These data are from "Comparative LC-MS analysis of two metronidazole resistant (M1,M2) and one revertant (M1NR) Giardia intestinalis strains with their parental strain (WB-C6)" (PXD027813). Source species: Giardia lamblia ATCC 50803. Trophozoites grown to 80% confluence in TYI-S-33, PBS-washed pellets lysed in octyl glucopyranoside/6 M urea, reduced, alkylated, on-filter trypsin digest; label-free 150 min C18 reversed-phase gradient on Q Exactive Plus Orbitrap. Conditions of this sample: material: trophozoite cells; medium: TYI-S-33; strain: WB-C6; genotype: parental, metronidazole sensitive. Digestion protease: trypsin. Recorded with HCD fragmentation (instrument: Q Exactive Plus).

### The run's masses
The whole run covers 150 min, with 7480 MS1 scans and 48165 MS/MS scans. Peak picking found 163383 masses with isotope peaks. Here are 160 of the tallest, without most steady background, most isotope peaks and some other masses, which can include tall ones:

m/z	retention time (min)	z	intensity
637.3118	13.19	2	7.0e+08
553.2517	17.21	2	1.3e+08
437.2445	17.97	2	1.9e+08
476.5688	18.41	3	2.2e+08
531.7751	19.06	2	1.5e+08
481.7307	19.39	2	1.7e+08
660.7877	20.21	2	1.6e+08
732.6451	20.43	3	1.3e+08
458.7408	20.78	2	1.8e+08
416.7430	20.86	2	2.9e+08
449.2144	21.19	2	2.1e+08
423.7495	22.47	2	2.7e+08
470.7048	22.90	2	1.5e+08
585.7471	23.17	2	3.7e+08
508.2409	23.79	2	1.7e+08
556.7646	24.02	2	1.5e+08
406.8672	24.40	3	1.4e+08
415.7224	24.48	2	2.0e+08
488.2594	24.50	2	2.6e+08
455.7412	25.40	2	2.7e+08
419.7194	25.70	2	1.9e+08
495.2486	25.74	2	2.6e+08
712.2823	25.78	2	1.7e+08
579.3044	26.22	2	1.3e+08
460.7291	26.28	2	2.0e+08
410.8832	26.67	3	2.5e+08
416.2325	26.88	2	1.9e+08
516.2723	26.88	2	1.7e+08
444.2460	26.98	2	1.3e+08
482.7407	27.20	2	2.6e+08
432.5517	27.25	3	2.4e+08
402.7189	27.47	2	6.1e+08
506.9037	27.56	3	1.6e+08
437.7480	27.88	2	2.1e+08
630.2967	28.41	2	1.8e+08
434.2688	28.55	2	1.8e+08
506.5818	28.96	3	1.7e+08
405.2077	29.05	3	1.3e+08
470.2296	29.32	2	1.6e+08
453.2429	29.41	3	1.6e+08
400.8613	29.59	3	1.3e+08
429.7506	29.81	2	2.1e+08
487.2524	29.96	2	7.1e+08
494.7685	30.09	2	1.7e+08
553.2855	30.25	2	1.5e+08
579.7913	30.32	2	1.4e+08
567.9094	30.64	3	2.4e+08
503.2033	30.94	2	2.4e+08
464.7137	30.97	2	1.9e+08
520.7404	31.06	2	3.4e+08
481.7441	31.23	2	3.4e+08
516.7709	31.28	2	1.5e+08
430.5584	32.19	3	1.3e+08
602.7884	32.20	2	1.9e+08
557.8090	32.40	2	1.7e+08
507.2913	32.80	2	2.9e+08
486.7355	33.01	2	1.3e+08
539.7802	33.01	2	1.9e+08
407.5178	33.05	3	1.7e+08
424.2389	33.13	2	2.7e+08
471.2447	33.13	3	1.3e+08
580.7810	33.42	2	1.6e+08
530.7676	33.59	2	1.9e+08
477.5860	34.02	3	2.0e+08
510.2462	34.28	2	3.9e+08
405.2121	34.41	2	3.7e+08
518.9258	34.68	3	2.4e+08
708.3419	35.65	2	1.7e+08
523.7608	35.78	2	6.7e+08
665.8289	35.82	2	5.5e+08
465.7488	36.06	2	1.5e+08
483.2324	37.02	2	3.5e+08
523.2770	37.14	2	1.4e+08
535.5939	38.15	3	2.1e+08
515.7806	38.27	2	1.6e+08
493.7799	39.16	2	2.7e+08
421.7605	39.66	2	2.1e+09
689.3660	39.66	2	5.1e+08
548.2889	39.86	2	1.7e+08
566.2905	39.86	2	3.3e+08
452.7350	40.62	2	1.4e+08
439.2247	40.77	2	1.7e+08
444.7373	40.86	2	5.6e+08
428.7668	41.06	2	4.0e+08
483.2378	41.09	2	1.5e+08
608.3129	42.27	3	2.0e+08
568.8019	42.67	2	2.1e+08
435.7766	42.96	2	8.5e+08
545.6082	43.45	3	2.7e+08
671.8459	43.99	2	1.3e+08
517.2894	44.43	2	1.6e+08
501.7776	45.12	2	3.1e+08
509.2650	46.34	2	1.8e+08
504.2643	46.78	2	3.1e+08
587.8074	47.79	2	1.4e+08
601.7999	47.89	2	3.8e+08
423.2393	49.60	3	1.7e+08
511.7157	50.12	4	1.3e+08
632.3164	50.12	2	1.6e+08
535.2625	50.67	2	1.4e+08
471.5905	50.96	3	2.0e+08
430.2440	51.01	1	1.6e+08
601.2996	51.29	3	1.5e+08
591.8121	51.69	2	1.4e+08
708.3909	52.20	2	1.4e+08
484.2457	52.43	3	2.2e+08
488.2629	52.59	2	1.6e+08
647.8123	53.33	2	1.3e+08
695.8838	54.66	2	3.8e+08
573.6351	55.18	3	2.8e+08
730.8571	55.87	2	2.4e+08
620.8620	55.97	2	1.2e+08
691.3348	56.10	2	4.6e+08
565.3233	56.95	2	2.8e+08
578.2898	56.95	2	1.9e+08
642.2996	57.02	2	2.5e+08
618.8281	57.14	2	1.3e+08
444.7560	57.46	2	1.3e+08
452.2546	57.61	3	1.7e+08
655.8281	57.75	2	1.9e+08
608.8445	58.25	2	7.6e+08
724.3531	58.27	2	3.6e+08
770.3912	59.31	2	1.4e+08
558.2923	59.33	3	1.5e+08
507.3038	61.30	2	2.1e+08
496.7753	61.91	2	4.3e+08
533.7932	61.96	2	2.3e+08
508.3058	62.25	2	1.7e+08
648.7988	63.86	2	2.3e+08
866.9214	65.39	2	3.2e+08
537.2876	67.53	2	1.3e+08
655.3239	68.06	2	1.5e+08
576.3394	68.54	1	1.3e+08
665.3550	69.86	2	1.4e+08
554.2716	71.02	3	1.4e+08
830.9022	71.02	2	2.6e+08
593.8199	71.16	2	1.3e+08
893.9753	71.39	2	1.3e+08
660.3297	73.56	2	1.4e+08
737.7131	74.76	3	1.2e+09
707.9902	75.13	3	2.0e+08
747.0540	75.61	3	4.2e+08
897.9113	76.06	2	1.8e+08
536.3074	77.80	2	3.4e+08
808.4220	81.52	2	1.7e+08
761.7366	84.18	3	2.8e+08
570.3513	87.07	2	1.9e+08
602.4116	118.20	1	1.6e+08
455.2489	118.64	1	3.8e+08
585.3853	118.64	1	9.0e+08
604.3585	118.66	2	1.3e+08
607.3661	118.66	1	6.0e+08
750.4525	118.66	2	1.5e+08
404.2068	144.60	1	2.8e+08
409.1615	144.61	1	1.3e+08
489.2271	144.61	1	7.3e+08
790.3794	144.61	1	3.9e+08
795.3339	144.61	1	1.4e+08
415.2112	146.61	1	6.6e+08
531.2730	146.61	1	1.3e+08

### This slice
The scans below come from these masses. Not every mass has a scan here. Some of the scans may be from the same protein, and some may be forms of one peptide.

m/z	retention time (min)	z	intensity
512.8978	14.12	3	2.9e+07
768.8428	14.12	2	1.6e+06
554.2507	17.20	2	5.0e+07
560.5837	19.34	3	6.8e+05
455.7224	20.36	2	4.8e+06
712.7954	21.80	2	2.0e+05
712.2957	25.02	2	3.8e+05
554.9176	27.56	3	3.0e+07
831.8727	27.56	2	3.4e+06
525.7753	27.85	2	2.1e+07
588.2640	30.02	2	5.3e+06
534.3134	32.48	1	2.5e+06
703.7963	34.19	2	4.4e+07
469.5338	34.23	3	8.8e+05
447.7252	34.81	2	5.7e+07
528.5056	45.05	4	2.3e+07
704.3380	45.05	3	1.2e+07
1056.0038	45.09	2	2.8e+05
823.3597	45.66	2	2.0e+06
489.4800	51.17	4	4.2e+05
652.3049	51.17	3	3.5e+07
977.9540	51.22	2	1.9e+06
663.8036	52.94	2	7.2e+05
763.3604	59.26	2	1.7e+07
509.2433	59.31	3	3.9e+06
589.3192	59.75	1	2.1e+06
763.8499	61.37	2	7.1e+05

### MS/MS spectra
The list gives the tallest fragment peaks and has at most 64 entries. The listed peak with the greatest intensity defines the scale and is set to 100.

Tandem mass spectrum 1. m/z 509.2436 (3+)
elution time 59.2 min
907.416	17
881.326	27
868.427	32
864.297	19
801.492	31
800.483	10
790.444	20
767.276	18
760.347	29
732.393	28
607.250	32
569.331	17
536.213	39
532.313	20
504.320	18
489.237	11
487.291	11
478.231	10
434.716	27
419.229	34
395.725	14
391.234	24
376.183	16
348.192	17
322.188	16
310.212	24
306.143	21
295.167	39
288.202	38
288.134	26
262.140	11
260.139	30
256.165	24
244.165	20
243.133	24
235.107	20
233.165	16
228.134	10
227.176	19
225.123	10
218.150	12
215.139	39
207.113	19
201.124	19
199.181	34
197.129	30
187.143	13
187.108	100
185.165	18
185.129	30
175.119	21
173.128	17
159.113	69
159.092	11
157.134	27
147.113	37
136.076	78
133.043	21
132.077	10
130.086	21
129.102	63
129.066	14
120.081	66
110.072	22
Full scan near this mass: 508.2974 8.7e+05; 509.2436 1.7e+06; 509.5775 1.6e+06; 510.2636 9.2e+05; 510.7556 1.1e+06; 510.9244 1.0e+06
Suggested sequence: LAAYLINC[Carbamidomethyl]AC[Carbamidomethyl]NDK (prob. 0.99)
From: Giardin subunit alpha-1 (P17063)
Fragment matches:
m/z 147.113: y1
m/z 262.140: y2
m/z 376.183: y3
m/z 536.213: y4
m/z 607.250: y5
m/z 767.276: y6
m/z 881.326: y7
m/z 185.129: b2
m/z 256.165: b3
m/z 419.229: b4
m/z 532.313: b5
m/z 129.102: y1-H2O
m/z 130.086: y1-NH3
m/z 864.297: y7-NH3
m/z 157.134: a2
m/z 391.234: a4
m/z 504.320: a5
m/z 306.143: internal AAY
m/z 348.192: internal AYL
m/z 133.043: immonium C(cam)
m/z 136.076: immonium Y

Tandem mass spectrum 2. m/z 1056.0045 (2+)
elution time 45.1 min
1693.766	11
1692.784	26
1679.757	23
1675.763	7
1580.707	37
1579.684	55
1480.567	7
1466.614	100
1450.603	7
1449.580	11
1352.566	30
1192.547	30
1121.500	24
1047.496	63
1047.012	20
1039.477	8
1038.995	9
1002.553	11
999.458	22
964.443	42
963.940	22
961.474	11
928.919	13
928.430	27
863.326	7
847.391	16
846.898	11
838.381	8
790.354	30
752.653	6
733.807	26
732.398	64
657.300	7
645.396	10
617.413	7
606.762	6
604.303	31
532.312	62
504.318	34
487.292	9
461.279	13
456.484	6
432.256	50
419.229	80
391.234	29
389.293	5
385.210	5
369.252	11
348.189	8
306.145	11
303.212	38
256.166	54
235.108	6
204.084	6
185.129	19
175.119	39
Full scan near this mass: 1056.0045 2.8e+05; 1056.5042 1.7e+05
Relative to scan 1, this peptide measures about 585.29 Da heavier. Shared peaks include scan 1's b2, b3, b4 and b5. Shifted by that mass: scan 1's y1 to 732.398 (y6 here), y3 to 961.474 (y8 here), y4 to 1121.500 (y9 here), y5 to 1192.547 (y10 here), y6 to 1352.566 (y11 here).
Suggested sequence: LAAYLINC[Carbamidomethyl]AC[Carbamidomethyl]NDKGDEKR (prob. 0.99)
From: Giardin subunit alpha-1 (P17063)
Fragment matches:
m/z 175.119: y1
m/z 303.212: y2
m/z 432.256: y3
m/z 604.303: y5
m/z 732.398: y6
m/z 961.474: y8
m/z 1121.500: y9
m/z 1192.547: y10
m/z 1352.566: y11
m/z 1466.614: y12
m/z 733.807: y12^2
m/z 1579.684: y13
m/z 790.354: y13^2
m/z 1692.784: y14
m/z 846.898: y14^2
m/z 928.430: y15^2
m/z 963.940: y16^2
m/z 999.458: y17^2
m/z 185.129: b2
m/z 256.166: b3
m/z 419.229: b4
m/z 532.312: b5
m/z 645.396: b6
m/z 1679.757: b15
m/z 1449.580: y12-NH3
m/z 1675.763: y14-NH3
m/z 838.381: y14-NH3^2
m/z 391.234: a4
m/z 504.318: a5
m/z 1047.012: precursor-H2O^2
m/z 1047.496: precursor-NH3^2
m/z 235.108: internal AY
m/z 306.145: internal AAY
m/z 348.189: internal AYL
m/z 964.443: y16^2 M+1

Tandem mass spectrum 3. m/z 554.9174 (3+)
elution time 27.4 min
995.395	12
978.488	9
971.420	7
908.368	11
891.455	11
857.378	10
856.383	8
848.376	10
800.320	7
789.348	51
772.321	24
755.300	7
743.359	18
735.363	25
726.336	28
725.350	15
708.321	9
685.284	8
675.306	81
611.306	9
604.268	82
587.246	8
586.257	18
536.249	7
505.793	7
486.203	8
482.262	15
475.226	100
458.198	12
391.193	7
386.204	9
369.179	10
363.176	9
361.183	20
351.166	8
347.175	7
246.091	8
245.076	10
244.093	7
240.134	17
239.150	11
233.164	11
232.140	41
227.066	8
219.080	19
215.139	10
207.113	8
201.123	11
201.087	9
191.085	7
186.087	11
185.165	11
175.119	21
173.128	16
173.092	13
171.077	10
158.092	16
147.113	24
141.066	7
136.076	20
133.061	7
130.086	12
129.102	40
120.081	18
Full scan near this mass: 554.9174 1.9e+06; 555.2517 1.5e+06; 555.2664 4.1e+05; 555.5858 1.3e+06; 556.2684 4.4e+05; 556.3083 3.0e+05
Suggested sequence: QKEIEDMNAENEGR (prob. 0.99)
From: Uncharacterized protein (GL50803_006171, A8BRN9)
Fragment matches:
m/z 175.119: y1
m/z 232.140: y2
m/z 361.183: y3
m/z 475.226: y4
m/z 604.268: y5
m/z 675.306: y6
m/z 789.348: y7
m/z 386.204: b3
m/z 743.359: b6
m/z 158.092: y1-NH3
m/z 458.198: y4-NH3
m/z 586.257: y5-H2O
m/z 587.246: y5-NH3
m/z 772.321: y7-NH3
m/z 239.150: b2-H2O
m/z 240.134: b2-NH3
m/z 120.081: b2-H2O^2
m/z 369.179: b3-NH3
m/z 482.262: b4-NH3
m/z 611.306: b5-NH3
m/z 725.350: b6-H2O
m/z 726.336: b6-NH3
m/z 363.176: b6-H2O^2
m/z 856.383: b7-H2O
m/z 857.378: b7-NH3
m/z 971.420: b8-NH3
m/z 173.092: internal AE-CO
m/z 186.087: internal NA
m/z 201.087: internal AE
m/z 227.066: internal ED-H2O
m/z 244.093: internal EN
m/z 245.076: internal ED
m/z 246.091: internal MN

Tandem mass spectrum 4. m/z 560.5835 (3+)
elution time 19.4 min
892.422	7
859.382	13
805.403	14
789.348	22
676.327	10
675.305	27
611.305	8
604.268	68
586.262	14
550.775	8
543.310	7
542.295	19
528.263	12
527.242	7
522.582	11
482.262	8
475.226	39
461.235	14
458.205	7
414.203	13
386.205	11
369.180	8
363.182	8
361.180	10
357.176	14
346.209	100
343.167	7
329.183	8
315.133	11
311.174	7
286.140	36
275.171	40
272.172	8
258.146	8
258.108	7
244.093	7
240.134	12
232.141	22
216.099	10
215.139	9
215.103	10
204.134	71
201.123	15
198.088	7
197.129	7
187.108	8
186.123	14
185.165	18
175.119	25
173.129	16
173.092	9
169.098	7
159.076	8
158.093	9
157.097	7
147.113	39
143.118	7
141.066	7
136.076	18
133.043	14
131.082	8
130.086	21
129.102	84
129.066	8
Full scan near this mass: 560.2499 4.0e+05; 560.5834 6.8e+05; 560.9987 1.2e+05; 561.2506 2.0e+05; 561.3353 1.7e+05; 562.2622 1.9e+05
Suggested sequence: QKEIEDM[Oxidation]NAENEGR at M+1 (prob. 0.99)
From: Uncharacterized protein (GL50803_006171, A8BRN9)
Fragment matches:
m/z 175.119: y1
m/z 232.141: y2
m/z 361.180: y3
m/z 475.226: y4
m/z 604.268: y5
m/z 675.305: y6
m/z 789.348: y7
m/z 386.205: b3
m/z 158.093: y1-NH3
m/z 586.262: y5-H2O
m/z 240.134: b2-NH3
m/z 369.180: b3-NH3
m/z 482.262: b4-NH3
m/z 611.305: b5-NH3

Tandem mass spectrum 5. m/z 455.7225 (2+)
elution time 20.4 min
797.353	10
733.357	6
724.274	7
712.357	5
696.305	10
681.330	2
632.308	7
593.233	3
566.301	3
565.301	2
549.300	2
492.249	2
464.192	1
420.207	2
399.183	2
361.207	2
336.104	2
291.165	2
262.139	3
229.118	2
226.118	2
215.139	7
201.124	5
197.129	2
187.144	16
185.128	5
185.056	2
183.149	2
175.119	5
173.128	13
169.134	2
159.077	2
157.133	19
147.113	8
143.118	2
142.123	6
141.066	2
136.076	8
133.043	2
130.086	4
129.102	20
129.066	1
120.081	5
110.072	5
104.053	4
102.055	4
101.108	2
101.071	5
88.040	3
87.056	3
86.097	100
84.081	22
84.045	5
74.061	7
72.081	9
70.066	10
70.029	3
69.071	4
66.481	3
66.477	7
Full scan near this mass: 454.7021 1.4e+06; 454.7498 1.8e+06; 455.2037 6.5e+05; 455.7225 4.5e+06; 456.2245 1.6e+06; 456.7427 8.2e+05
Suggested sequence: ITGM[Oxidation]MVDK (prob. 0.90); ITGMM[Oxidation]VDK (prob. 0.10)
The fragments leave the site open.
From: Giardin subunit alpha-1 (P17063)
Fragment matches (top candidate):
m/z 147.113: y1
m/z 262.139: y2
m/z 361.207: y3
m/z 492.249: y4
m/z 696.305: y6
m/z 797.353: y7
m/z 399.183: y7^2
m/z 215.139: b2
m/z 129.102: y1-H2O
m/z 130.086: y1-NH3
m/z 632.308: y6-CH4SO
m/z 733.357: y7-CH4SO
m/z 197.129: b2-H2O
m/z 187.144: a2
m/z 141.066: internal TG-H2O
m/z 159.077: internal TG
m/z 336.104: internal GM[Oxidation]M
m/z 72.081: immonium V
m/z 74.061: immonium T
m/z 84.081: immonium K-NH3
m/z 86.097: immonium L/I
m/z 88.040: immonium D
m/z 101.108: immonium K
m/z 104.053: immonium M

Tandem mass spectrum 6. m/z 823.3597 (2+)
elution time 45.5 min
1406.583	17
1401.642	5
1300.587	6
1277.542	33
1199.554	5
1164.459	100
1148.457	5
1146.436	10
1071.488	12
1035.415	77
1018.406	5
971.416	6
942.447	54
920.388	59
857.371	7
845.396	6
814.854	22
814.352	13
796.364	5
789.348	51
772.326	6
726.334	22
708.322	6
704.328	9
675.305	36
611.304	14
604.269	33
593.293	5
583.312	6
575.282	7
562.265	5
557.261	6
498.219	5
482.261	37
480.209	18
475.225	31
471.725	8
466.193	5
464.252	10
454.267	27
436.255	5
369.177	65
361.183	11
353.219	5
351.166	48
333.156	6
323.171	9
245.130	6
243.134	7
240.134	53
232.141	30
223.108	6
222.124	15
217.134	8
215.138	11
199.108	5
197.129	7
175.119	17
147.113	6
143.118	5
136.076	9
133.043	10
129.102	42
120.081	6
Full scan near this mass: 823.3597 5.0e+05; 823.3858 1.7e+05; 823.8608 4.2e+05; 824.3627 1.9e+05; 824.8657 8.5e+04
Compared with scan 3, the neutral mass is about 17.03 Da lighter. Shared peaks include that scan's y1, y2, y3, y4, y5, y6 and y7. Shifted by that mass: scan 3's b3 to 369.177, b6 to 726.334.
Suggested sequence: [Gln->pyro-Glu]-QKEIEDMNAENEGR (prob. 0.99)
From: Uncharacterized protein (GL50803_006171, A8BRN9)
Fragment matches:
m/z 175.119: y1
m/z 232.141: y2
m/z 361.183: y3
m/z 475.225: y4
m/z 604.269: y5
m/z 675.305: y6
m/z 789.348: y7
m/z 920.388: y8
m/z 1035.415: y9
m/z 1164.459: y10
m/z 1277.542: y11
m/z 1406.583: y12
m/z 240.134: b2
m/z 369.177: b3
m/z 482.261: b4
m/z 611.304: b5
m/z 726.334: b6
m/z 857.371: b7
m/z 971.416: b8
m/z 772.326: y7-NH3
m/z 222.124: b2-H2O
m/z 223.108: b2-NH3
m/z 351.166: b3-H2O
m/z 464.252: b4-H2O
m/z 593.293: b5-H2O
m/z 708.322: b6-H2O
m/z 454.267: a4
m/z 583.312: a5
m/z 814.352: precursor-H2O^2
m/z 814.854: precursor-NH3^2
m/z 215.138: internal EI-CO
m/z 243.134: internal EI
Another precursor seems to contribute: FPTTQEPPENQAMR, 2+, precursor 823.39. Ions: b2 245.130, b5 575.282, b6 704.328, y7 845.396, y8 942.447, y9 1071.488, y10 1199.554, y11 1300.587, y12 1401.642

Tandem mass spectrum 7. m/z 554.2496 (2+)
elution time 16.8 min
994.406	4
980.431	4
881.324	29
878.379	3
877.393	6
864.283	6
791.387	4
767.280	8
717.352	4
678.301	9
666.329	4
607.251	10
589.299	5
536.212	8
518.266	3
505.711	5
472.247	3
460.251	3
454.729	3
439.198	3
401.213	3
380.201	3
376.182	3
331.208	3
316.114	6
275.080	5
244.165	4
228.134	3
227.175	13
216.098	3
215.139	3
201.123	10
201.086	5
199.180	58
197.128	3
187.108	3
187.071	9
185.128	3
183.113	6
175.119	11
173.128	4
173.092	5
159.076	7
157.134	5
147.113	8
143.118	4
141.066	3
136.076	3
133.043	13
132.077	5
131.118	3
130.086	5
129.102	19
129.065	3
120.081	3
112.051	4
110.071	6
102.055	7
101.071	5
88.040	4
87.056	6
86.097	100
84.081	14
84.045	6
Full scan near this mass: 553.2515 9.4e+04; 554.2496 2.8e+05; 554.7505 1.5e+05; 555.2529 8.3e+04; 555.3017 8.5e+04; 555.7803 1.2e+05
Relative to scan 1, the neutral mass is about 418.22 Da lighter. The peaks in common include that scan's y1, y3, y4, y5, y6 and y7.
Suggested sequence: LINC[Carbamidomethyl]AC[Carbamidomethyl]NDK (prob. 0.99)
From: Giardin subunit alpha-1 (P17063)
Fragment matches:
m/z 147.113: y1
m/z 376.182: y3
m/z 536.212: y4
m/z 607.251: y5
m/z 767.280: y6
m/z 881.324: y7
m/z 994.406: y8
m/z 227.175: b2
m/z 129.102: y1-H2O
m/z 130.086: y1-NH3
m/z 199.180: a2
m/z 228.134: internal IN
m/z 275.080: internal NC[Carbamidomethyl]
m/z 84.081: immonium K-NH3
m/z 86.097: immonium L/I
m/z 87.056: immonium N
m/z 88.040: immonium D
m/z 133.043: immonium C(cam)

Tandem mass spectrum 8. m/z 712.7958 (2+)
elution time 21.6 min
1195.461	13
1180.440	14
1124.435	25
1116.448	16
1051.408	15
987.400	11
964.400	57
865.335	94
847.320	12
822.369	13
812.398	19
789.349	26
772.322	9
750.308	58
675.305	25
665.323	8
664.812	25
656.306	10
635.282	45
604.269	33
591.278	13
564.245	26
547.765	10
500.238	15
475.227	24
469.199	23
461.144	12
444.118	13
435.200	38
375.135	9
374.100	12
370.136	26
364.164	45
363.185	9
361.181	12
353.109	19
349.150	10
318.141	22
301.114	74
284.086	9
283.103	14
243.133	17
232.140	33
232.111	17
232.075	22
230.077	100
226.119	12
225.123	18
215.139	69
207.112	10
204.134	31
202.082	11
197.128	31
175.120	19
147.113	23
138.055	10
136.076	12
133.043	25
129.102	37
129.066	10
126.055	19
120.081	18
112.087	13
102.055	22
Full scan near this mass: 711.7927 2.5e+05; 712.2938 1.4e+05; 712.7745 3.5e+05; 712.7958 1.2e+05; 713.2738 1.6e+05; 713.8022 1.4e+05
Suggested sequence: EIEDM[Oxidation]NAENEGR at M+2 (prob. 0.99)
From: Uncharacterized protein (GL50803_006171, A8BRN9)
Fragment matches:
m/z 175.120: y1
m/z 232.140: y2
m/z 361.181: y3
m/z 475.227: y4
m/z 604.269: y5
m/z 675.305: y6
m/z 789.349: y7
m/z 1051.408: y9
m/z 1180.440: y10
m/z 243.133: b2
m/z 772.322: y7-NH3
m/z 1116.448: y10-CH4SO
m/z 225.123: b2-H2O
m/z 102.055: a1
m/z 215.139: a2
m/z 283.103: internal NEG-H2O
m/z 301.114: internal NEG
m/z 112.087: immonium R-NH3

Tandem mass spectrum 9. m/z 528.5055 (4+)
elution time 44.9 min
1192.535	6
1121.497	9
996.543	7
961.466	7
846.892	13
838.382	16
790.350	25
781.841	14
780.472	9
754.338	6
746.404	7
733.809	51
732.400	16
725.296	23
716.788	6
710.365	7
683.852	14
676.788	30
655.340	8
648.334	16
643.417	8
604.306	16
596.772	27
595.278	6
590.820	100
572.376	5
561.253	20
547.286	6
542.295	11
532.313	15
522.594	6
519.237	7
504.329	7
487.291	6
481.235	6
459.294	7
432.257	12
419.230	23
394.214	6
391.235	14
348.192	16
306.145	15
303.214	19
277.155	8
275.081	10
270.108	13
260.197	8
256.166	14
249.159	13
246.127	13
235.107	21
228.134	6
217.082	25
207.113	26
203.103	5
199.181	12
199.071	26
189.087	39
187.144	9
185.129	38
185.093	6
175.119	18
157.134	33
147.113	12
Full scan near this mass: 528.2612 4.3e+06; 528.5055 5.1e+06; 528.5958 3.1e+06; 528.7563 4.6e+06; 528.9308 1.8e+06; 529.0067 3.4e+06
Same neutral mass as scan 2, in a different charge state and at about the same time. Recurring here: that scan's y5, y6, y8, y9, y10, y12^2, y13^2 and y14^2.
Suggested sequence: LAAYLINC[Carbamidomethyl]AC[Carbamidomethyl]NDKGDEKR (prob. 0.99)
From: Giardin subunit alpha-1 (P17063)
Fragment matches:
m/z 175.119: y1
m/z 303.214: y2
m/z 432.257: y3
m/z 547.286: y4
m/z 604.306: y5
m/z 732.400: y6
m/z 961.466: y8
m/z 481.235: y8^2
m/z 1121.497: y9
m/z 561.253: y9^2
m/z 1192.535: y10
m/z 596.772: y10^2
m/z 676.788: y11^2
m/z 733.809: y12^2
m/z 790.350: y13^2
m/z 846.892: y14^2
m/z 185.129: b2
m/z 256.166: b3
m/z 419.230: b4
m/z 532.313: b5
m/z 725.296: y12-NH3^2
m/z 781.841: y13-NH3^2
m/z 838.382: y14-NH3^2
m/z 157.134: a2
m/z 391.235: a4
m/z 207.113: internal AY-CO
m/z 228.134: internal IN
m/z 235.107: internal AY
m/z 249.159: internal YL-CO
m/z 275.081: internal NC[Carbamidomethyl]
m/z 277.155: internal YL
m/z 306.145: internal AAY
m/z 348.192: internal AYL

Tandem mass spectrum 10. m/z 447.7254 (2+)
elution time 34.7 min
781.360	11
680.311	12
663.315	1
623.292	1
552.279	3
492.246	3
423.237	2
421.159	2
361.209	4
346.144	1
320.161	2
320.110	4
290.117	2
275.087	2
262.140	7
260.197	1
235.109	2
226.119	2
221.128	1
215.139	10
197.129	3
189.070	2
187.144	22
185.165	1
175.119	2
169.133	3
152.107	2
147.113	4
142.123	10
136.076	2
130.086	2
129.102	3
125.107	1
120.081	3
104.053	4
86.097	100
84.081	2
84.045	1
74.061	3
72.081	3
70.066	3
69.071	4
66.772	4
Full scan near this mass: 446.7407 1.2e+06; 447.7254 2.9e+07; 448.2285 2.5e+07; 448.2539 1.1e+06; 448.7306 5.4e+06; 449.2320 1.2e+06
Against scan 5, this peptide measures about 15.99 Da lighter. Recurring here: scan 5's b2, y1, y2, y3 and y4. Shifted by that mass: that scan's y6 to 680.311, y7 to 781.360.
Suggested sequence: ITGMMVDK (prob. 0.99)
From: Giardin subunit alpha-1 (P17063)
Fragment matches:
m/z 147.113: y1
m/z 262.140: y2
m/z 361.209: y3
m/z 492.246: y4
m/z 623.292: y5
m/z 680.311: y6
m/z 781.360: y7
m/z 215.139: b2
m/z 129.102: y1-H2O
m/z 130.086: y1-NH3
m/z 197.129: b2-H2O
m/z 187.144: a2
m/z 189.070: internal GM
m/z 290.117: internal TGM
m/z 320.110: internal GMM
m/z 346.144: internal MVD
m/z 421.159: internal TGMM
m/z 72.081: immonium V
m/z 74.061: immonium T
m/z 84.081: immonium K-NH3
m/z 86.097: immonium L/I
m/z 104.053: immonium M

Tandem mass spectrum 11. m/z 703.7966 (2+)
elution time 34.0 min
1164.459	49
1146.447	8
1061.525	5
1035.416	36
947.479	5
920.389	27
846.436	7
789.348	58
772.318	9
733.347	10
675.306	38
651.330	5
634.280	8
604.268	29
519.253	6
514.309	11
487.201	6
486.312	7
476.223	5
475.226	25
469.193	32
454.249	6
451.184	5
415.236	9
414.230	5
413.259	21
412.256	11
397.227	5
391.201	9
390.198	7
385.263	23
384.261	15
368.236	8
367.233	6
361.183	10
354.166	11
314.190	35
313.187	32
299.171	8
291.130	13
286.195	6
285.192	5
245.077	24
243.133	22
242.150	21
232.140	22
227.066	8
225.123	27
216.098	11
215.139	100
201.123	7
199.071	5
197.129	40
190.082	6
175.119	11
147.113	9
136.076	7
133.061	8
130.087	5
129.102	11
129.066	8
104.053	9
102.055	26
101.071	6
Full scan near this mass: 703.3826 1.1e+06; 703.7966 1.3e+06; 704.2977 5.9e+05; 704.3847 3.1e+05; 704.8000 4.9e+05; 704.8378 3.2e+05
Relative to scan 3, this peptide measures about 256.15 Da lighter. Shared peaks include scan 3's y1, y2, y3, y4, y5, y6 and y7. Moved by the same mass: scan 3's b6 to 487.201 (b4 here).
Suggested sequence: EIEDMNAENEGR (prob. 0.99)
From: Uncharacterized protein (GL50803_006171, A8BRN9)
Fragment matches:
m/z 175.119: y1
m/z 232.140: y2
m/z 361.183: y3
m/z 475.226: y4
m/z 604.268: y5
m/z 675.306: y6
m/z 789.348: y7
m/z 920.389: y8
m/z 1035.416: y9
m/z 1164.459: y10
m/z 243.133: b2
m/z 487.201: b4
m/z 772.318: y7-NH3
m/z 1146.447: y10-H2O
m/z 225.123: b2-H2O
m/z 354.166: b3-H2O
m/z 469.193: b4-H2O
m/z 102.055: a1
m/z 215.139: a2
m/z 227.066: internal ED-H2O
m/z 245.077: internal ED
m/z 104.053: immonium M
Another precursor seems to contribute: NTENTLVDTENR, 2+, precursor 703.33. Ions: b2 216.098, y4 519.253, y5 634.280, y6 733.347, y7 846.436, y8 947.479, y9 1061.525

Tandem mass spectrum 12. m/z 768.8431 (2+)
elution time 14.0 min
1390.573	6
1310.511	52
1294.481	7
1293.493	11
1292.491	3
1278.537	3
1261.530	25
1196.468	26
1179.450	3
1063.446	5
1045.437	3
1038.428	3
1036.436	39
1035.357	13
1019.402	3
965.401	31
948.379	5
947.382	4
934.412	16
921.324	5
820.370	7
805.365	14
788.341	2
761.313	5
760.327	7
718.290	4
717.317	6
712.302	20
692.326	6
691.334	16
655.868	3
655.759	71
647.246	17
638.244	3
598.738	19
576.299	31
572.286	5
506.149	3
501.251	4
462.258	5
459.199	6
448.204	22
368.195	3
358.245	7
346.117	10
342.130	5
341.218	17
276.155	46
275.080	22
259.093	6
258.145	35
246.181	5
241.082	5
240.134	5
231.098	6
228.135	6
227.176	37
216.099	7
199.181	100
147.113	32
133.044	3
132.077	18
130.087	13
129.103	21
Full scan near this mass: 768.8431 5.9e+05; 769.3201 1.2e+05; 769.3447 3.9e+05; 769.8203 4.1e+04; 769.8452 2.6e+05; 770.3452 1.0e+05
Compared with scan 7, this peptide measures about 429.19 Da heavier. Recurring here: scan 7's b2 and y1. Moved by the same mass: that scan's y3 to 805.365 (y7 here), y4 to 965.401 (y8 here), y5 to 1036.436 (y9 here), y6 to 1196.468 (y10 here), y7 to 1310.511 (y11 here).
Suggested sequence: LINC[Carbamidomethyl]AC[Carbamidomethyl]NDKGDEK (prob. 0.99)
From: Giardin subunit alpha-1 (P17063)
Fragment matches:
m/z 147.113: y1
m/z 276.155: y2
m/z 448.204: y4
m/z 576.299: y5
m/z 805.365: y7
m/z 965.401: y8
m/z 1036.436: y9
m/z 1196.468: y10
m/z 598.738: y10^2
m/z 1310.511: y11
m/z 655.759: y11^2
m/z 712.302: y12^2
m/z 227.176: b2
m/z 341.218: b3
m/z 501.251: b4
m/z 572.286: b5
m/z 1261.530: b11
m/z 1390.573: b12
m/z 129.103: y1-H2O
m/z 130.087: y1-NH3
m/z 258.145: y2-H2O
m/z 788.341: y7-NH3
m/z 947.382: y8-H2O
m/z 948.379: y8-NH3
m/z 1019.402: y9-NH3
m/z 1179.450: y10-NH3
m/z 1292.491: y11-H2O
m/z 1293.493: y11-NH3
m/z 647.246: y11-NH3^2
m/z 199.181: a2
m/z 760.327: precursor-NH3^2
m/z 228.135: internal IN
m/z 275.080: internal NC[Carbamidomethyl]
m/z 346.117: internal NC[Carbamidomethyl]A
m/z 459.199: internal INC[Carbamidomethyl]A
m/z 506.149: internal NC[Carbamidomethyl]AC[Carbamidomethyl]
m/z 133.044: immonium C(cam)

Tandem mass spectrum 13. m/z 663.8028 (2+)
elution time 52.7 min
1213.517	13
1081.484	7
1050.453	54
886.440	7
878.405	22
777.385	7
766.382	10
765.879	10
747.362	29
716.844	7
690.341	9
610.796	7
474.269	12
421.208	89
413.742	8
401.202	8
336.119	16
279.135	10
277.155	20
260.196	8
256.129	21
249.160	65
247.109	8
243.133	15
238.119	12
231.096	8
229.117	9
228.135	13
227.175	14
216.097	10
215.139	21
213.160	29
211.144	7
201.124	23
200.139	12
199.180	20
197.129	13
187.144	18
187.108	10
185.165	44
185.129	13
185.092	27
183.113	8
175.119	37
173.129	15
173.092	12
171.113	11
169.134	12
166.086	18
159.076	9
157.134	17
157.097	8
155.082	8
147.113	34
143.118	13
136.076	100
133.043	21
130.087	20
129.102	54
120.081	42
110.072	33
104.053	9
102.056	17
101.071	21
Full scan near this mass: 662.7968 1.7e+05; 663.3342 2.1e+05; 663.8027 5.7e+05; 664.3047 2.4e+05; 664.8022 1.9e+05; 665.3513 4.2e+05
Suggested sequence: IYGDMGTDIE[Carbamidomethyl]R (prob. 0.70)
From: Giardin subunit alpha-1 (P17063), if the peptide is right
Fragment matches:
m/z 175.119: y1
m/z 474.269: y3
m/z 690.341: y5
m/z 747.362: y6
m/z 878.405: y7
m/z 1050.453: y9
m/z 1213.517: y10
m/z 277.155: b2
m/z 249.160: a2
m/z 336.119: internal YGD
m/z 104.053: immonium M
m/z 136.076: immonium Y

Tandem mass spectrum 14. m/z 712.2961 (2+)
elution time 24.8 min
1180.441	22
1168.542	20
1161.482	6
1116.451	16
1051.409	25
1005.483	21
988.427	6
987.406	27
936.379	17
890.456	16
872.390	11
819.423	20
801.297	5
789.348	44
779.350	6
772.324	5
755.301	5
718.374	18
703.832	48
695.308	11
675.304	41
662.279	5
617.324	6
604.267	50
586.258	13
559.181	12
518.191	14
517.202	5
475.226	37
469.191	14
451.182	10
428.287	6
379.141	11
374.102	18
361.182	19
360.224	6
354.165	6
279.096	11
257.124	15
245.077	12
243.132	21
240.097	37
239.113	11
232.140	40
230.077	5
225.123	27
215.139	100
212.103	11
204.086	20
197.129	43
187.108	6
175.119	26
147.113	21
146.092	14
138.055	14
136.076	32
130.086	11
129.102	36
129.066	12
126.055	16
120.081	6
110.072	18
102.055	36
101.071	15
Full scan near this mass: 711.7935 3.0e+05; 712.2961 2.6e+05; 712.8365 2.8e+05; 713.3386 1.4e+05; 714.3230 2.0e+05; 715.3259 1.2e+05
Suggested sequence: EIEDM[Oxidation]NAENEGR at M+1 (prob. 0.99)
From: Uncharacterized protein (GL50803_006171, A8BRN9)
Fragment matches:
m/z 175.119: y1
m/z 232.140: y2
m/z 361.182: y3
m/z 475.226: y4
m/z 604.267: y5
m/z 675.304: y6
m/z 789.348: y7
m/z 936.379: y8
m/z 1051.409: y9
m/z 1180.441: y10
m/z 243.132: b2
m/z 586.258: y5-H2O
m/z 772.324: y7-NH3
m/z 872.390: y8-CH4SO
m/z 987.406: y9-CH4SO
m/z 517.202: y9-H2O^2
m/z 1116.451: y10-CH4SO
m/z 225.123: b2-H2O
m/z 354.165: b3-H2O
m/z 469.191: b4-H2O
m/z 801.297: b7-H2O
m/z 102.055: a1
m/z 215.139: a2
m/z 245.077: internal ED

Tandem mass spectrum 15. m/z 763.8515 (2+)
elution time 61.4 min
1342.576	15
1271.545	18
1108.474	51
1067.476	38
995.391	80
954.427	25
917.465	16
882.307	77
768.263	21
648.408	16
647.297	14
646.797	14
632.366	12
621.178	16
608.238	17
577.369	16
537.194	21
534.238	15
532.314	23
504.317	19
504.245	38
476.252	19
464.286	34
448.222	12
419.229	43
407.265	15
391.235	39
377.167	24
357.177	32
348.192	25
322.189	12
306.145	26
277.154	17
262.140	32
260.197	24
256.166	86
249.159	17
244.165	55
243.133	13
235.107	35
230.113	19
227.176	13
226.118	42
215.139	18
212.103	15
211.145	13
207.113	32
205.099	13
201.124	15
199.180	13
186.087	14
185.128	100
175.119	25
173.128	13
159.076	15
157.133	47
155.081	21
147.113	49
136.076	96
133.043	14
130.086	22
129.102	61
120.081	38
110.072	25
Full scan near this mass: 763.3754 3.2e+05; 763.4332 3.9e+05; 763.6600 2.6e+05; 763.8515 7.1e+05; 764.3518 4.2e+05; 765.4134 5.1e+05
Against scan 1, the neutral mass is about 0.98 Da heavier. Shared peaks include scan 1's b2, b3, b4, b5, y1 and y2. Shifted by that mass: that scan's y3 to 377.167, y4 to 537.194, y5 to 608.238, y6 to 768.263, y7 to 882.307.
Suggested sequence: LAAYLINC[Carbamidomethyl]AC[Carbamidomethyl]N[Deamidated]DK (prob. 0.99)
From: Giardin subunit alpha-1 (P17063)
Fragment matches:
m/z 147.113: y1
m/z 262.140: y2
m/z 377.167: y3
m/z 537.194: y4
m/z 608.238: y5
m/z 768.263: y6
m/z 882.307: y7
m/z 995.391: y8
m/z 1108.474: y9
m/z 1271.545: y10
m/z 1342.576: y11
m/z 185.128: b2
m/z 256.166: b3
m/z 419.229: b4
m/z 532.314: b5
m/z 129.102: y1-H2O
m/z 130.086: y1-NH3
m/z 157.133: a2
m/z 391.235: a4
m/z 504.317: a5
m/z 199.180: internal LI-CO
m/z 207.113: internal AY-CO
m/z 227.176: internal LI
m/z 235.107: internal AY
m/z 249.159: internal YL-CO
m/z 277.154: internal YL
m/z 306.145: internal AAY
m/z 348.192: internal AYL
m/z 133.043: immonium C(cam)
m/z 136.076: immonium Y

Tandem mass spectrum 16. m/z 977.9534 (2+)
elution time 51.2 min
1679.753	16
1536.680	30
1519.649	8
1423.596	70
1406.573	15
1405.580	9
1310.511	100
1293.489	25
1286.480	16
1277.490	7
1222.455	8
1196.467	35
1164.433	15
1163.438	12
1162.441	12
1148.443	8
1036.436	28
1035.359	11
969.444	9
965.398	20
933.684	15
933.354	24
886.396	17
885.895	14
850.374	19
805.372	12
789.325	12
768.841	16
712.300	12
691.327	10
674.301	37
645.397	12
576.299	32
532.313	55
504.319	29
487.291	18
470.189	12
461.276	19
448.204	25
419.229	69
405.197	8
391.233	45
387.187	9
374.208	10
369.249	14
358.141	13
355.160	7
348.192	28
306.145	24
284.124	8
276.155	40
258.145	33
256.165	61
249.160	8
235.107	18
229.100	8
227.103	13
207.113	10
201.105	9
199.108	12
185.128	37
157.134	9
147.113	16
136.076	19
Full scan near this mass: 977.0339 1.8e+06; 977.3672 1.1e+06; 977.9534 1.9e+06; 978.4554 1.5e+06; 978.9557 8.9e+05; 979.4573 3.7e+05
Against scan 9, this peptide measures about 156.10 Da lighter. Shared peaks include that scan's b2, b3, b4 and b5. Shifted by that mass: scan 9's y2 to 147.113 (y1 here), y3 to 276.155 (y2 here), y5 to 448.204 (y4 here), y6 to 576.299 (y5 here), y8 to 805.372 (y7 here).
Suggested sequence: LAAYLINC[Carbamidomethyl]AC[Carbamidomethyl]NDKGDEK (prob. 0.99)
From: Giardin subunit alpha-1 (P17063)
Fragment matches:
m/z 147.113: y1
m/z 276.155: y2
m/z 448.204: y4
m/z 576.299: y5
m/z 691.327: y6
m/z 805.372: y7
m/z 965.398: y8
m/z 1036.436: y9
m/z 1196.467: y10
m/z 1310.511: y11
m/z 1423.596: y12
m/z 712.300: y12^2
m/z 1536.680: y13
m/z 768.841: y13^2
m/z 850.374: y14^2
m/z 885.895: y15^2
m/z 185.128: b2
m/z 256.165: b3
m/z 419.229: b4
m/z 532.313: b5
m/z 645.397: b6
m/z 1679.753: b15
m/z 258.145: y2-H2O
m/z 674.301: y6-NH3
m/z 1293.489: y11-NH3
m/z 1405.580: y12-H2O
m/z 1406.573: y12-NH3
m/z 1519.649: y13-NH3
m/z 157.134: a2
m/z 391.233: a4
m/z 504.319: a5
m/z 969.444: precursor-NH3^2
m/z 207.113: internal AY-CO
m/z 235.107: internal AY
m/z 306.145: internal AAY
m/z 348.192: internal AYL
m/z 461.276: internal AYLI
m/z 136.076: immonium Y
m/z 886.396: y15^2 M+1

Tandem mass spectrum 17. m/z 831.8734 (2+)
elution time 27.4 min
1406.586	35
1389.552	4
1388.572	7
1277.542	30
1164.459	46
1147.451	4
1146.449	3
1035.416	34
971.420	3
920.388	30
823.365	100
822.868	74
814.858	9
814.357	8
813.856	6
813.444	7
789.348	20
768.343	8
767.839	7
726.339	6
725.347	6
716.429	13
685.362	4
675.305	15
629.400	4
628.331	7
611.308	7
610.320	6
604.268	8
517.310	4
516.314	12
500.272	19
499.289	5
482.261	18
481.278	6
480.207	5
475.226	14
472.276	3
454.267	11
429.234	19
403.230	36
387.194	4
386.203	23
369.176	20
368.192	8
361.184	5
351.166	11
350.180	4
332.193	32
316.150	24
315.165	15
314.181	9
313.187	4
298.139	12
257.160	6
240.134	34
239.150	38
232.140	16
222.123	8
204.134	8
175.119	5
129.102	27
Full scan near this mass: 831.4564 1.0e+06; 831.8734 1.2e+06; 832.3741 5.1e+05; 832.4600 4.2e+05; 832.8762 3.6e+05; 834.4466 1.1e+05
Same neutral mass as scan 3, at another charge and at about the same time. The peaks in common include scan 3's b3, y1, y2, y3, y4, y5, y6 and y7.
Suggested sequence: QKEIEDMNAENEGR (prob. 0.99)
From: Uncharacterized protein (GL50803_006171, A8BRN9)
Fragment matches:
m/z 175.119: y1
m/z 232.140: y2
m/z 361.184: y3
m/z 475.226: y4
m/z 604.268: y5
m/z 675.305: y6
m/z 789.348: y7
m/z 920.388: y8
m/z 1035.416: y9
m/z 1164.459: y10
m/z 1277.542: y11
m/z 1406.586: y12
m/z 767.839: y13^2
m/z 257.160: b2
m/z 386.203: b3
m/z 499.289: b4
m/z 628.331: b5
m/z 1146.449: y10-H2O
m/z 1388.572: y12-H2O
m/z 1389.552: y12-NH3
m/z 239.150: b2-H2O
m/z 240.134: b2-NH3
m/z 368.192: b3-H2O
m/z 369.176: b3-NH3
m/z 481.278: b4-H2O
m/z 482.261: b4-NH3
m/z 610.320: b5-H2O
m/z 611.308: b5-NH3
m/z 725.347: b6-H2O
m/z 971.420: b8-NH3
m/z 822.868: precursor-H2O^2
m/z 823.365: precursor-NH3^2
m/z 500.272: internal KEIE
m/z 768.343: y13^2 M+1
m/z 1147.451: y10-H2O M+1

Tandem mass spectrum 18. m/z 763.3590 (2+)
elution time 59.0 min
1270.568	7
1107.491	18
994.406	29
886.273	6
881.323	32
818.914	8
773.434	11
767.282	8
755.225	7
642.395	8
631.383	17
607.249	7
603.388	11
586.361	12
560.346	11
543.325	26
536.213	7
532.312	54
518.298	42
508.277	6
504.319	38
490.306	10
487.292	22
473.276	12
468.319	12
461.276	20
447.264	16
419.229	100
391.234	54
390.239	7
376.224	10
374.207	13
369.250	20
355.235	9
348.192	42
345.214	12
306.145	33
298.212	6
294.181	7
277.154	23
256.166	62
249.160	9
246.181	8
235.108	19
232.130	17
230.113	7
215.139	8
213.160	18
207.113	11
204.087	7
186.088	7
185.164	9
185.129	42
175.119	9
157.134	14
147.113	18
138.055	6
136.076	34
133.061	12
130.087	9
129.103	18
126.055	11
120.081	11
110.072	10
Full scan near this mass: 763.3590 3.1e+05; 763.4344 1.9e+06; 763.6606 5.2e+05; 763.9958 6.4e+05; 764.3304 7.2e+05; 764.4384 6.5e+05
The same neutral mass as scan 1, in a different charge state and at about the same time. The peaks in common include scan 1's b3, b4, b5, y1, y4, y5, y6 and y7.
Suggested sequence: LAAYLINC[Carbamidomethyl]AC[Carbamidomethyl]NDK (prob. 0.99)
From: Giardin subunit alpha-1 (P17063)
Fragment matches:
m/z 147.113: y1
m/z 536.213: y4
m/z 607.249: y5
m/z 767.282: y6
m/z 881.323: y7
m/z 994.406: y8
m/z 1107.491: y9
m/z 185.129: b2
m/z 256.166: b3
m/z 419.229: b4
m/z 532.312: b5
m/z 129.103: y1-H2O
m/z 130.087: y1-NH3
m/z 157.134: a2
m/z 391.234: a4
m/z 504.319: a5
m/z 306.145: internal AAY
m/z 348.192: internal AYL
m/z 390.239: internal YLI
m/z 461.276: internal AYLI
m/z 136.076: immonium Y

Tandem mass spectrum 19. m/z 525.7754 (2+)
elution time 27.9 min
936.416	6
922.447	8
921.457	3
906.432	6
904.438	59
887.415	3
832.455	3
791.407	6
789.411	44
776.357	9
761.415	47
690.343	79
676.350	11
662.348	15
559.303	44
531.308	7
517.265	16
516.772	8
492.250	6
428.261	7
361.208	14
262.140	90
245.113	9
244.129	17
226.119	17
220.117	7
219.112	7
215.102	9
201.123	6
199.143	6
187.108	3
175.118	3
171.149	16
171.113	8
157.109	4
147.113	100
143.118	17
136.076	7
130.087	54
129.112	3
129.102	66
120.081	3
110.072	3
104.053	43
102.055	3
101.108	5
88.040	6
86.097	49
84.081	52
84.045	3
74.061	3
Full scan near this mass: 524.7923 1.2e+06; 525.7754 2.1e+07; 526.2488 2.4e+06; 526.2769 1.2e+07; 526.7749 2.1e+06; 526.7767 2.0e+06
Relative to scan 10, the neutral mass is about 156.10 Da heavier. The peaks in common include that scan's y1, y2, y3 and y4.
Suggested sequence: RITGMMVDK (prob. 0.99)
From: Giardin subunit alpha-1 (P17063)
Fragment matches:
m/z 147.113: y1
m/z 262.140: y2
m/z 361.208: y3
m/z 492.250: y4
m/z 428.261: b4
m/z 559.303: b5
m/z 690.343: b6
m/z 789.411: b7
m/z 904.438: b8
m/z 129.102: y1-H2O
m/z 130.087: y1-NH3
m/z 244.129: y2-H2O
m/z 245.113: y2-NH3
m/z 887.415: b8-NH3
m/z 129.112: a1
m/z 531.308: a5
m/z 662.348: a6
m/z 761.415: a7
m/z 516.772: precursor-H2O^2
m/z 517.265: precursor-NH3^2
m/z 187.108: internal VD-CO
m/z 215.102: internal VD
m/z 74.061: immonium T
m/z 84.081: immonium K-NH3
m/z 86.097: immonium L/I
m/z 88.040: immonium D
m/z 101.108: immonium K
m/z 104.053: immonium M

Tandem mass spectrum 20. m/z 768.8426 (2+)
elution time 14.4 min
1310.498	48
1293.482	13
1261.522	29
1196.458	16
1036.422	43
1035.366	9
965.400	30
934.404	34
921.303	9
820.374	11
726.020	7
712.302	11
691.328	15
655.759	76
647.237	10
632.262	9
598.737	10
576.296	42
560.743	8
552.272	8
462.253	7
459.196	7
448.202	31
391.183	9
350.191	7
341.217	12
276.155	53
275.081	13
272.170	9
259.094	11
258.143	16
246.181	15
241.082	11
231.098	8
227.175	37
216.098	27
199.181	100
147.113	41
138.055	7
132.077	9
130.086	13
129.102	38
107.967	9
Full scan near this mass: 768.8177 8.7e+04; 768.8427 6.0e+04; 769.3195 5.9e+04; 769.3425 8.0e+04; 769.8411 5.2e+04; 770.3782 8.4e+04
Same precursor as scan 12 and at about the same time. Recurring here: scan 12's y5, y8, y9, y10, y10^2, y11, y11^2 and y12^2.
Suggested sequence: LINC[Carbamidomethyl]AC[Carbamidomethyl]NDKGDEK (prob. 0.99)
From: Giardin subunit alpha-1 (P17063)
Fragment matches:
m/z 147.113: y1
m/z 276.155: y2
m/z 391.183: y3
m/z 448.202: y4
m/z 576.296: y5
m/z 691.328: y6
m/z 965.400: y8
m/z 1036.422: y9
m/z 1196.458: y10
m/z 598.737: y10^2
m/z 1310.498: y11
m/z 655.759: y11^2
m/z 712.302: y12^2
m/z 227.175: b2
m/z 341.217: b3
m/z 1261.522: b11
m/z 129.102: y1-H2O
m/z 130.086: y1-NH3
m/z 258.143: y2-H2O
m/z 1293.482: y11-NH3
m/z 647.237: y11-NH3^2
m/z 199.181: a2
m/z 275.081: internal NC[Carbamidomethyl]

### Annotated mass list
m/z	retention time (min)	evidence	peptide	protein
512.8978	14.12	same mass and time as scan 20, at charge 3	LINC[Carbamidomethyl]AC[Carbamidomethyl]NDKGDEK	Giardin subunit alpha-1 (P17063)
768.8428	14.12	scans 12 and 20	LINC[Carbamidomethyl]AC[Carbamidomethyl]NDKGDEK	Giardin subunit alpha-1 (P17063)
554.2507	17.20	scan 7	LINC[Carbamidomethyl]AC[Carbamidomethyl]NDK	Giardin subunit alpha-1 (P17063)
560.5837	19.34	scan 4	QKEIEDM[Oxidation]NAENEGR at M+1	Uncharacterized protein (A8BRN9)
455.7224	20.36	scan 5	ITGM[Oxidation]MVDK (site uncertain)	Giardin subunit alpha-1 (P17063)
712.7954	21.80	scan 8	EIEDM[Oxidation]NAENEGR at M+2	Uncharacterized protein (A8BRN9)
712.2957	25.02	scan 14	EIEDM[Oxidation]NAENEGR at M+1	Uncharacterized protein (A8BRN9)
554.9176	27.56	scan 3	QKEIEDMNAENEGR	Uncharacterized protein (A8BRN9)
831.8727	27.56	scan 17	QKEIEDMNAENEGR	Uncharacterized protein (A8BRN9)
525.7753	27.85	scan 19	RITGMMVDK	Giardin subunit alpha-1 (P17063)
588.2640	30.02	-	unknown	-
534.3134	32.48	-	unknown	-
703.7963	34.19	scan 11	EIEDMNAENEGR	Uncharacterized protein (A8BRN9)
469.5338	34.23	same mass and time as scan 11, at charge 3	EIEDMNAENEGR	Uncharacterized protein (A8BRN9)
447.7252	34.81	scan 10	ITGMMVDK	Giardin subunit alpha-1 (P17063)
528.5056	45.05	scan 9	LAAYLINC[Carbamidomethyl]AC[Carbamidomethyl]NDKGDEKR	Giardin subunit alpha-1 (P17063)
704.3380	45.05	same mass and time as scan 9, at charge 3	LAAYLINC[Carbamidomethyl]AC[Carbamidomethyl]NDKGDEKR	Giardin subunit alpha-1 (P17063)
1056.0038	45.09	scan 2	LAAYLINC[Carbamidomethyl]AC[Carbamidomethyl]NDKGDEKR	Giardin subunit alpha-1 (P17063)
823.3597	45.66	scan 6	[Gln->pyro-Glu]-QKEIEDMNAENEGR	Uncharacterized protein (A8BRN9)
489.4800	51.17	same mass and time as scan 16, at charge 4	LAAYLINC[Carbamidomethyl]AC[Carbamidomethyl]NDKGDEK	Giardin subunit alpha-1 (P17063)
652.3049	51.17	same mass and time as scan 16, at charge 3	LAAYLINC[Carbamidomethyl]AC[Carbamidomethyl]NDKGDEK	Giardin subunit alpha-1 (P17063)
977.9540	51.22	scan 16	LAAYLINC[Carbamidomethyl]AC[Carbamidomethyl]NDKGDEK	Giardin subunit alpha-1 (P17063)
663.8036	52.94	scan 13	IYGDMGTDIE[Carbamidomethyl]R (uncertain)	Giardin subunit alpha-1 (P17063), if the peptide is right
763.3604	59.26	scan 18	LAAYLINC[Carbamidomethyl]AC[Carbamidomethyl]NDK	Giardin subunit alpha-1 (P17063)
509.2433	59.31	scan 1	LAAYLINC[Carbamidomethyl]AC[Carbamidomethyl]NDK	Giardin subunit alpha-1 (P17063)
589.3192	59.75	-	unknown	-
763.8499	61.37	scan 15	LAAYLINC[Carbamidomethyl]AC[Carbamidomethyl]N[Deamidated]DK	Giardin subunit alpha-1 (P17063)

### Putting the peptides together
- Scans 1, 2, 5, 7, 9, 10, 12, 15, 16, 18, 19 and 20: 7 peptides of Giardin subunit alpha-1 (P17063). These scans cover residues 230-247 and 250-258 of its 295 residues. Scan 13 may belong here too.
- Scans 3, 4, 6, 8, 11, 14 and 17: 2 peptides of Uncharacterized protein (GL50803_006171, A8BRN9). These scans cover residues 81-94 of its 151 residues.